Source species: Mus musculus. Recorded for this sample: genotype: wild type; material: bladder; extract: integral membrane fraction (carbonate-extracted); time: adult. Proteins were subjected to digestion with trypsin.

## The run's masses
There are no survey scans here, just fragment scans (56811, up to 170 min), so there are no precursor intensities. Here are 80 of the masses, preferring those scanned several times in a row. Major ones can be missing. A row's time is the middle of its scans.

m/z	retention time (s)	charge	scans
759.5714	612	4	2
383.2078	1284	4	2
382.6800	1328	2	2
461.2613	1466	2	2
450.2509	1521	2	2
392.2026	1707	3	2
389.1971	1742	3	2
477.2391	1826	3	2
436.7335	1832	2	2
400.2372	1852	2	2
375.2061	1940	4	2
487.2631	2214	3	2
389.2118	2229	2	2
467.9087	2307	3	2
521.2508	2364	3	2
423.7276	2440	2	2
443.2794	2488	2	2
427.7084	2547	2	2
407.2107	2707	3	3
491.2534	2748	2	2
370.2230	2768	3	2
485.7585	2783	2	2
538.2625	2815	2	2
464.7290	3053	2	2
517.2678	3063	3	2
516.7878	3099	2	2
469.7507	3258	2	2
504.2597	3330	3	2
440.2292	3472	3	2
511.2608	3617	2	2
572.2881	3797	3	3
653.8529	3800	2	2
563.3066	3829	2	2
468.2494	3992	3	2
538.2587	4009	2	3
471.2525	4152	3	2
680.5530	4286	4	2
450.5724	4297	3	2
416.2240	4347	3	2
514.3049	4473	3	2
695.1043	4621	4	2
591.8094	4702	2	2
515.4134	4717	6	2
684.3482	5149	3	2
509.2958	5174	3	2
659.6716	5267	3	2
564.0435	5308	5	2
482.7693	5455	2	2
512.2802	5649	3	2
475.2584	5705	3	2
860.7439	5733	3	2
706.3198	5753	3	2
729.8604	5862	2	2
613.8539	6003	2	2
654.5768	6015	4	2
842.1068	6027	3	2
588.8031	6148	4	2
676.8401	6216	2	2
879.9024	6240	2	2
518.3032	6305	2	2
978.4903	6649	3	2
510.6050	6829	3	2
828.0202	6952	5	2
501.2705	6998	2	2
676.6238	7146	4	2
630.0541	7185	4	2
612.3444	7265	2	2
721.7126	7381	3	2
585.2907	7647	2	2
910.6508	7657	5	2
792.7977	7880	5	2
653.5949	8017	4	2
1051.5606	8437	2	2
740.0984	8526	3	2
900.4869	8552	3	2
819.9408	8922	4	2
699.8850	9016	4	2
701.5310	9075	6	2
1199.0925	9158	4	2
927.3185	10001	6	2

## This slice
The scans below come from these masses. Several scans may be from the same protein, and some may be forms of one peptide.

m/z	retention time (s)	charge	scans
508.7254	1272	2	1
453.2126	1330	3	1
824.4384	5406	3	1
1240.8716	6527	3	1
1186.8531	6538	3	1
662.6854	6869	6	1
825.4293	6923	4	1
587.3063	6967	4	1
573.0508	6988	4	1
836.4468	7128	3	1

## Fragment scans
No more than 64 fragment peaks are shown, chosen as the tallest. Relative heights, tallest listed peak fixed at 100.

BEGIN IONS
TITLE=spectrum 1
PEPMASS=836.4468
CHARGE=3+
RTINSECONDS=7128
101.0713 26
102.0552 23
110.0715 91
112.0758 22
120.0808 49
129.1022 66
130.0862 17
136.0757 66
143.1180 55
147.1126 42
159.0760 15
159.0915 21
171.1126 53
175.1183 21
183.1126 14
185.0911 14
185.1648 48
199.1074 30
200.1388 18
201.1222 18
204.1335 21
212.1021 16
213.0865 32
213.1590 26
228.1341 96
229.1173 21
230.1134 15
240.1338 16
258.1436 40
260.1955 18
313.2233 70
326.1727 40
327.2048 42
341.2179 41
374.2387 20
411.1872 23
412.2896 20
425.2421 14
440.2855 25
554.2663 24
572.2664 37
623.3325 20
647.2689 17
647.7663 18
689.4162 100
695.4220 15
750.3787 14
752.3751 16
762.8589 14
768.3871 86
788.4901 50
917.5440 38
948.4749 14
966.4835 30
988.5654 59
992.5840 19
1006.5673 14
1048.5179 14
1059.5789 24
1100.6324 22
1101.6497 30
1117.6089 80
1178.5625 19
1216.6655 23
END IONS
Candidate sequences:
1) GEEKQPVPTPDLVEAEVGSTALLK (confidence 99%)
Source protein: Cell surface glycoprotein MUC18 (Mcam, Q8R2Y2)
Peak identities: 689.4162 (y_7+), 768.3871 (b_7+), 1117.6089 (y_11+), 129.1022 (y_1-H2O+), 988.5654 (y_10+), 788.4901 (y_8+), 147.1126 (y_1+), 326.1727 (internal-PDL), 917.5440 (y_9+), 572.2664 (b_5+), 966.4835 (b_9+), 101.0713 (immonium Q), 554.2663 (b_5-H2O+), 1216.6655 (y_12+), 102.0552 (immonium E), 411.1872 (internal-PTPD), 1178.5625 (b_11+), 260.1955 (y_2+), 130.0862 (y_1-NH3+), 159.0760 (a_2+), 425.2421 (internal-PDLV), 948.4749 (b_9-H2O+), 750.3787 (b_7-H2O+)

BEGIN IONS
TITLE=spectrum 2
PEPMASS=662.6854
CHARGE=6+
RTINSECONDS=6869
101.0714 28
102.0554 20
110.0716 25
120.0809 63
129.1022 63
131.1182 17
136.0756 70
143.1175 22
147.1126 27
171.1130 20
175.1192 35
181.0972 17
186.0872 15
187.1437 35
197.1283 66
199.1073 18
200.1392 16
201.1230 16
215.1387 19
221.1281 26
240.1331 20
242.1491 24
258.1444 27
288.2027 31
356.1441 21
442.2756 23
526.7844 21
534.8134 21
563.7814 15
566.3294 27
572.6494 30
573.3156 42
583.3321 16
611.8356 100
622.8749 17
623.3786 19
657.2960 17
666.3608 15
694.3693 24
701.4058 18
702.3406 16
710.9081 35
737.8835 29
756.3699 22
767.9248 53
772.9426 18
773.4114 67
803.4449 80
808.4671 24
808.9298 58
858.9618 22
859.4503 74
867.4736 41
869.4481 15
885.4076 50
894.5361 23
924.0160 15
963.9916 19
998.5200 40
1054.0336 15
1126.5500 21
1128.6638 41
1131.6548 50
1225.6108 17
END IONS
Candidate sequences:
1) LQDHYVELQVFKAPEEPTIQANVVGIHVDRQELR (confidence 99%)
Source protein: Cell surface glycoprotein MUC18 (Mcam, Q8R2Y2)
Peak identities: 611.8356 (y_10++), 803.4449 (y_14++), 136.0756 (immonium Y), 197.1283 (internal-TI-H2O), 120.0809 (immonium F), 767.9248 (y_13++), 885.4076 (b_7+), 867.4736 (y_15++), 710.9081 (y_12++), 175.1192 (y_1+), 187.1437 (internal-TI-CO), 288.2027 (y_2+), 101.0714 (immonium Q), 110.0716 (immonium H), 242.1491 (b_2+), 756.3699 (b_6+), 858.9618 (y_15-NH3++), 143.1175 (internal-GI-CO), 526.7844 (y_8++), 356.1441 (internal-PEE), 1126.5500 (b_9+), 102.0554 (immonium E), 171.1130 (internal-GI), 215.1387 (internal-TI), 963.9916 (b_16++), 701.4058 (y_5+), 199.1073 (internal-PT), 657.2960 (b_5+), 181.0972 (internal-PT-H2O), 1225.6108 (b_10+), 200.1392 (internal-KA), 583.3321 (y_9++), 924.0160 (y_16++), 186.0872 (internal-AN), 1054.0336 (b_18-H2O++), 563.7814 (b_9++)

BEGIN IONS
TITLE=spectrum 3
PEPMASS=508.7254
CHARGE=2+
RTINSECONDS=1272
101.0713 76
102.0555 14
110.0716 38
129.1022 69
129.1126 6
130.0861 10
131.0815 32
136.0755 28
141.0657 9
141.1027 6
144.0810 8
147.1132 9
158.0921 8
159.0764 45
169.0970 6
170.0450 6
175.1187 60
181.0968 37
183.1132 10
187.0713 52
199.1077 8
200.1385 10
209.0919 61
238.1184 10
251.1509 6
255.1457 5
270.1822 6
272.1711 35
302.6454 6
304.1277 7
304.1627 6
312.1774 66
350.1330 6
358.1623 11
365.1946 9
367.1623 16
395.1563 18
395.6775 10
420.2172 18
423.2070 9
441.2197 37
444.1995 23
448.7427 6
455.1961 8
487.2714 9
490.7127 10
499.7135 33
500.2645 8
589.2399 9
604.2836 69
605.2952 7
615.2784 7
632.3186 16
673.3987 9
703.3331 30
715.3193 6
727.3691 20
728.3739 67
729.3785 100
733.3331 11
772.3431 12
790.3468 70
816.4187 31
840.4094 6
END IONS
Candidate sequences:
1) EPGEYEHR (confidence 99%)
Source protein: Cell surface glycoprotein MUC18 (Mcam, Q8R2Y2)
Peak identities: 790.3468 (y_6+), 604.2836 (y_4+), 312.1774 (y_2+), 209.0919 (b_2-H2O+), 175.1187 (y_1+), 187.0713 (internal-GE), 159.0764 (internal-GE-CO), 110.0716 (immonium H), 441.2197 (y_3+), 136.0755 (immonium Y), 444.1995 (y_7++), 395.1563 (b_4-H2O+), 367.1623 (y_5++), 102.0555 (a_1+), 772.3431 (y_6-H2O+), 358.1623 (y_5-H2O++), 395.6775 (y_6++), 423.2070 (y_3-H2O+), 158.0921 (y_1-NH3+), 199.1077 (a_2+), 129.1126 (immonium R), 302.6454 (y_4++), 350.1330 (internal-GEY), 715.3193 (y_5-H2O+)

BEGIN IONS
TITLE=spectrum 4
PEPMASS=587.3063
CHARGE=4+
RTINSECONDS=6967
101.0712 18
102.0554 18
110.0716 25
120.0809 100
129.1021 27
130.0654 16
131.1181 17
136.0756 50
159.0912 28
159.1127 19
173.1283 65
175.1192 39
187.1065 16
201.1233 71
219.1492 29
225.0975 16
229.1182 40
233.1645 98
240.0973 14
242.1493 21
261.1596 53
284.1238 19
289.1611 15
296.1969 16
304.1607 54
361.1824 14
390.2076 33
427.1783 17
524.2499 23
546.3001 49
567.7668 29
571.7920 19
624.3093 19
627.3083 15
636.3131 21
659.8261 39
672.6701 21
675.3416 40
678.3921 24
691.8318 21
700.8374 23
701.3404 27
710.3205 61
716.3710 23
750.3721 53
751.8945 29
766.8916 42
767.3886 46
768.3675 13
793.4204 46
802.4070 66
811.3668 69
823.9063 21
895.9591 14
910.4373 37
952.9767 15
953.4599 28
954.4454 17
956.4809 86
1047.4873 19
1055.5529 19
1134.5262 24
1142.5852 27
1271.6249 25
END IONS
Candidate sequences:
1) LSLQDSVATLALSHVTPH(cam)DER (confidence 45%)
2) LSLQDSVATLALSHVTPHD(cam)ER (confidence 15%)
3) LSLQDSVATLALSHVTPHDE(cam)R (confidence 10%)
Same sequence; the site is what is uncertain.
Source protein: Cell surface glycoprotein MUC18 (Mcam, Q8R2Y2), if the peptide is right
Peak identities (first sequence): 201.1233 (b_2+), 811.3668 (y_6+), 802.4070 (y_14++), 173.1283 (a_2+), 710.3205 (y_5+), 304.1607 (y_2+), 767.3886 (y_13++ iso1), 766.8916 (y_13++), 175.1192 (y_1+), 659.8261 (y_11++), 910.4373 (y_7+), 567.7668 (y_9++), 110.0716 (immonium H), 1134.5262 (y_9+), 524.2499 (y_8++), 716.3710 (y_12++), 1047.4873 (y_8+), 624.3093 (y_10++), 102.0554 (immonium E), 101.0712 (immonium Q), 296.1969 (b_3-H2O+), 952.9767 (y_17++)

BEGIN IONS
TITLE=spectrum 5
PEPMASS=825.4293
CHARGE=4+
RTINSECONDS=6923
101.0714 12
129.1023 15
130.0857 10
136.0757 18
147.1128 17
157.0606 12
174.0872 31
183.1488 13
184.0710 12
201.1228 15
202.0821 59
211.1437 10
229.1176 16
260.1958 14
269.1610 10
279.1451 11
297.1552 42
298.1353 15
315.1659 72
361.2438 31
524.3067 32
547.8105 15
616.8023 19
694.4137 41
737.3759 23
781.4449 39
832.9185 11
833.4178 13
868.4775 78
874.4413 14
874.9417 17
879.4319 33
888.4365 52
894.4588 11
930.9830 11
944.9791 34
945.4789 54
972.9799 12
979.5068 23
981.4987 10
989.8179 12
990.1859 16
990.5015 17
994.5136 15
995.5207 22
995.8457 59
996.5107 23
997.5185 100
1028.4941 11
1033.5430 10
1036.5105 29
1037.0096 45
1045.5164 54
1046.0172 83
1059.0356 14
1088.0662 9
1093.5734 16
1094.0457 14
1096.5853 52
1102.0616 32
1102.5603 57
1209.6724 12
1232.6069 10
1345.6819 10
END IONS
Candidate sequences:
1) NSLPLQEEENRVHIQSSQIVESSGLYTLK (confidence 99%)
Source protein: Cell surface glycoprotein MUC18 (Mcam, Q8R2Y2)
Peak identities: 997.5185 (y_9+), 1046.0172 (b_18++ iso1), 868.4775 (y_8+), 315.1659 (b_3+), 202.0821 (b_2+), 1102.5603 (b_19++ iso1), 1045.5164 (b_18++), 1096.5853 (y_10+), 1037.0096 (b_18-NH3++), 297.1552 (b_3-H2O+), 694.4137 (y_6+), 781.4449 (y_7+), 1102.0616 (b_19++), 524.3067 (y_4+), 174.0872 (a_2+), 361.2438 (y_3+), 1036.5105 (b_18-H2O++), 979.5068 (y_9-H2O+), 995.5207 (y_26+++), 136.0757 (immonium Y), 147.1128 (y_1+), 229.1176 (internal-VE), 129.1023 (y_1-H2O+), 201.1228 (internal-SL), 260.1958 (y_2+), 183.1488 (internal-LP-CO), 972.9799 (b_17-NH3++), 1209.6724 (y_11+), 184.0710 (b_2-H2O+), 101.0714 (immonium Q), 894.4588 (b_15++), 211.1437 (internal-LP), 130.0857 (y_1-NH3+)

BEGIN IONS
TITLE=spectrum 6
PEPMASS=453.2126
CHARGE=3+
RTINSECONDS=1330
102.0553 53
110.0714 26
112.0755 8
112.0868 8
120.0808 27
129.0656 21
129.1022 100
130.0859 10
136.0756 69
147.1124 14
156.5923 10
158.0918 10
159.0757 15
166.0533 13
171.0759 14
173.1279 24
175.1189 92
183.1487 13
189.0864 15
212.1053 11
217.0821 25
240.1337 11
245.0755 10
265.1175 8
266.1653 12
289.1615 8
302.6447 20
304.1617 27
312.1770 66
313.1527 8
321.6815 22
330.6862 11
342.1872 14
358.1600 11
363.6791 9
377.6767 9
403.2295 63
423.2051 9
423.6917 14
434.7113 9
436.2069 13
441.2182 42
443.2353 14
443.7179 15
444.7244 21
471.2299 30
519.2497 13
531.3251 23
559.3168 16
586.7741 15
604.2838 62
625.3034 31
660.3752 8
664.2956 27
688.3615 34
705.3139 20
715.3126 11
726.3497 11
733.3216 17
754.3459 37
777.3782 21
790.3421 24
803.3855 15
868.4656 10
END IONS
Against scan 3, this peptide measures about 341.18 Da heavier. The peaks in common include scan 3's y_1+, y_2+, y_3+, y_4+, y_4++ and y_6+.
Candidate sequences:
1) GQREPGEYEHR (confidence 99%)
Source protein: Cell surface glycoprotein MUC18 (Mcam, Q8R2Y2)
Peak identities: 175.1189 (y_1+), 136.0756 (immonium Y), 312.1770 (y_2+), 604.2838 (y_4+), 102.0553 (immonium E), 441.2182 (y_3+), 754.3459 (b_7+), 625.3034 (b_6+), 471.2299 (b_4+), 110.0714 (immonium H), 790.3421 (y_6+), 302.6447 (y_4++), 733.3216 (y_5+), 586.7741 (y_9++), 443.2353 (a_4+), 342.1872 (b_3+), 726.3497 (a_7+), 358.1600 (y_5-H2O++), 715.3126 (y_5-H2O+), 212.1053 (y_3-H2O++), 158.0918 (a_2+), 156.5923 (y_2++), 423.2051 (y_3-H2O+), 377.6767 (b_7++), 112.0868 (immonium R-NH3), 313.1527 (b_6++)

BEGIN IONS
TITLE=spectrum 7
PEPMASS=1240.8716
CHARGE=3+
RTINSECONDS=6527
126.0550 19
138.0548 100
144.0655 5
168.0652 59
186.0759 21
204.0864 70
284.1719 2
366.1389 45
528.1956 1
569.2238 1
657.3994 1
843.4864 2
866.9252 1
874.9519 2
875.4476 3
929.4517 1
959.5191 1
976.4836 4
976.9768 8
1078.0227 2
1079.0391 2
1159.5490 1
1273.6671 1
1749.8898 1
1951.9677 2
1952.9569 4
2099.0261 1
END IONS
Candidate sequences:
1) ASGNFSQVDWFLIHK with an N-glycan of about 1972 Da, composition not settled (confidence 90%)
Source protein: Cell surface glycoprotein MUC18 (Mcam, Q8R2Y2)
Peak identities: 138.0548 (ox HexNAc fragment), 204.0864 (ox HexNAc), 168.0652 (ox HexNAc-2H2O), 366.1389 (ox HexHexNAc), 186.0759 (ox HexNAc-H2O), 976.9768 (Y1++ iso1), 144.0655 (ox HexNAc fragment), 1952.9569 (Y1+ iso1), 976.4836 (Y1++), 875.4476 (Y0++ iso1), 1951.9677 (Y1+), 843.4864 (y_6+), 874.9519 (Y0++), 1078.0227 (Y2++), 284.1719 (y_2+), 528.1956 (ox Hex2HexNAc), 657.3994 (y_5+)

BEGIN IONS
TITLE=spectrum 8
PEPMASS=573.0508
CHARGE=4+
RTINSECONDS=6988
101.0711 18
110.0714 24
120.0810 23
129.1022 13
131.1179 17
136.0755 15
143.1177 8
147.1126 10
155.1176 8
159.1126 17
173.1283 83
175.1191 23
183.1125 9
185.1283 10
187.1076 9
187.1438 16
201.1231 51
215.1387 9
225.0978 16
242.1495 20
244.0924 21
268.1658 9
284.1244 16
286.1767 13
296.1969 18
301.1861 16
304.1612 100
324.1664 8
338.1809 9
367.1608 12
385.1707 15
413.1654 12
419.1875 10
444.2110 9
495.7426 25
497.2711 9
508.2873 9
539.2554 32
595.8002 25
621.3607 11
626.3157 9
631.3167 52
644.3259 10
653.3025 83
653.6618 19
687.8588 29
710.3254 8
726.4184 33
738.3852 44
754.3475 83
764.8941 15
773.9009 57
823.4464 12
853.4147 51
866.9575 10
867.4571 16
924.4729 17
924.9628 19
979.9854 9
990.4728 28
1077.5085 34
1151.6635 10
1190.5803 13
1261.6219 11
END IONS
Candidate sequences:
1) LSLQDSVATLALSHVTPHDER (confidence 99%)
Source protein: Cell surface glycoprotein MUC18 (Mcam, Q8R2Y2)
Peak identities: 304.1612 (y_2+), 173.1283 (a_2+), 653.3025 (y_5+), 754.3475 (y_6+), 773.9009 (y_14++), 631.3167 (y_11++), 201.1231 (b_2+), 853.4147 (y_7+), 738.3852 (y_13++), 1077.5085 (y_9+), 539.2554 (y_9++), 687.8588 (y_12++), 990.4728 (y_8+), 495.7426 (y_8++), 595.8002 (y_10++), 110.0714 (immonium H), 175.1191 (y_1+), 244.0924 (internal-QD), 242.1495 (internal-LQ), 101.0711 (immonium Q), 296.1969 (b_3-H2O+), 159.1126 (internal-SV-CO), 924.4729 (y_17++), 187.1438 (internal-TL-CO), 867.4571 (y_16++ iso1), 225.0978 (internal-SH), 764.8941 (y_14-H2O++), 286.1767 (internal-ATL), 1190.5803 (y_10+), 823.4464 (y_15++), 1261.6219 (y_11+), 644.3259 (b_6+), 419.1875 (y_3+), 866.9575 (y_16++), 185.1283 (internal-LA), 268.1658 (internal-ATL-H2O), 626.3157 (b_6-H2O+), 215.1387 (internal-TL), 338.1809 (internal-LSH), 183.1125 (b_2-H2O+), 979.9854 (y_18-NH3++), 187.1076 (internal-SV), 444.2110 (internal-SLQD), 324.1664 (internal-SHV)

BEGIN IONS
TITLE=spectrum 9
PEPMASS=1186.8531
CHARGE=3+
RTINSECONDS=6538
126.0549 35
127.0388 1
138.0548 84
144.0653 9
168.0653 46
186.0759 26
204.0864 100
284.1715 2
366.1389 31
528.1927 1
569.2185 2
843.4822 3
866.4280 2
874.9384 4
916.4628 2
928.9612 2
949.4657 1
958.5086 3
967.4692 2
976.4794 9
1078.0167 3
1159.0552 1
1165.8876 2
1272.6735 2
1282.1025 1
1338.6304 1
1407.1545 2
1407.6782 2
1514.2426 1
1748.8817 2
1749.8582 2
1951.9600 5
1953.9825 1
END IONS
Candidate sequences:
1) ASGNFSQVDWFLIHK carrying about 1810 Da of N-glycan of unsettled composition (confidence 90%)
Source protein: Cell surface glycoprotein MUC18 (Mcam, Q8R2Y2)
Peak identities: 204.0864 (ox HexNAc), 138.0548 (ox HexNAc fragment), 168.0653 (ox HexNAc-2H2O), 366.1389 (ox HexHexNAc), 186.0759 (ox HexNAc-H2O), 144.0653 (ox HexNAc fragment), 976.4794 (Y1++), 1951.9600 (Y1+), 874.9384 (Y0++), 958.5086 (y_7+), 843.4822 (y_6+), 1078.0167 (Y2++), 284.1715 (y_2+), 1748.8817 (Y0+), 1272.6735 (y_10+), 528.1927 (ox Hex2HexNAc), 1159.0552 (Y3++)

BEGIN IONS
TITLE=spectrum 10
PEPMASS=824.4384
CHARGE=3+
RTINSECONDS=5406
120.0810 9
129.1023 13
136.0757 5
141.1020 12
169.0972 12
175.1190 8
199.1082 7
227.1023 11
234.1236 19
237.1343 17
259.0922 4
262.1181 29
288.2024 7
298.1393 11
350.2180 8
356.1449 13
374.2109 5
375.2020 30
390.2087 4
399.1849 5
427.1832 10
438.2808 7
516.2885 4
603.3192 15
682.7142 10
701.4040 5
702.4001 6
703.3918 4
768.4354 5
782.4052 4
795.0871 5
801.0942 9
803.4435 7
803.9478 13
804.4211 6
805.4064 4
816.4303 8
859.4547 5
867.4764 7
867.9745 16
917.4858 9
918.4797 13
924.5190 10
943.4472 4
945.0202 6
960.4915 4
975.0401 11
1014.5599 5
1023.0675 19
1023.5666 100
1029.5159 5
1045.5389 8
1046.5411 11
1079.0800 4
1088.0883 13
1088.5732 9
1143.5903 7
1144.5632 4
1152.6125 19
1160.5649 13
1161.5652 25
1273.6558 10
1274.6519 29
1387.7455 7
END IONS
Relative to scan 2, the neutral mass is about 1499.78 Da lighter. The peaks in common include that scan's y_1+, y_2+, y_5+, y_14++ and y_15++.
Candidate sequences:
1) APEEPTIQANVVGIHVDRQELR (confidence 90%)
Source protein: Cell surface glycoprotein MUC18 (Mcam, Q8R2Y2)
Peak identities: 1023.0675 (y_18++), 603.3192 (y_10-NH3++), 803.9478 (y_14++ iso1), 169.0972 (b_2+), 141.1020 (a_2+), 298.1393 (b_3+), 427.1832 (b_4+), 175.1190 (y_1+), 816.4303 (y_6+), 288.2024 (y_2+), 1143.5903 (y_20-NH3++), 803.4435 (y_14++), 867.4764 (y_15++), 1014.5599 (y_18-NH3++), 701.4040 (y_5+), 399.1849 (a_4+), 1079.0800 (y_19-NH3++)
Probably mixed in: NFILDQTNVSAAAQR, 2+, precursor 824.43. Ions: 262.1181 (b_2+), 375.2020 (b_3+), 516.2885 (y_5+), 917.4858 (y_9+), 1045.5389 (y_10+), 1160.5649 (y_11+), 1273.6558 (y_12+)

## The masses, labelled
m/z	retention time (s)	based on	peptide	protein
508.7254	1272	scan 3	EPGEYEHR	Mcam
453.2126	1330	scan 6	GQREPGEYEHR	Mcam
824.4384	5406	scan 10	APEEPTIQANVVGIHVDRQELR	Mcam
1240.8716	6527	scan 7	ASGNFSQVDWFLIHK with an N-glycan of about 1972 Da, composition not settled	Mcam
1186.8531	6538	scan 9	ASGNFSQVDWFLIHK plus an N-glycan near 1810 Da; its composition is open	Mcam
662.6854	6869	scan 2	LQDHYVELQVFKAPEEPTIQANVVGIHVDRQELR	Mcam
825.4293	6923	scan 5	NSLPLQEEENRVHIQSSQIVESSGLYTLK	Mcam
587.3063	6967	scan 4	LSLQDSVATLALSHVTPH(cam)DER (only a guess)	Mcam, if the peptide is right
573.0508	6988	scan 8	LSLQDSVATLALSHVTPHDER	Mcam
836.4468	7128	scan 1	GEEKQPVPTPDLVEAEVGSTALLK	Mcam

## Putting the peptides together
- Scans 1, 2, 3, 5, 6, 7, 8, 9 and 10: 8 peptides of Cell surface glycoprotein MUC18 (Mcam, Q8R2Y2). These scans cover residues 26-49, 55-69, 83-114, 125-158 and 179-207 of its 648 residues. Scan 4 may belong here too.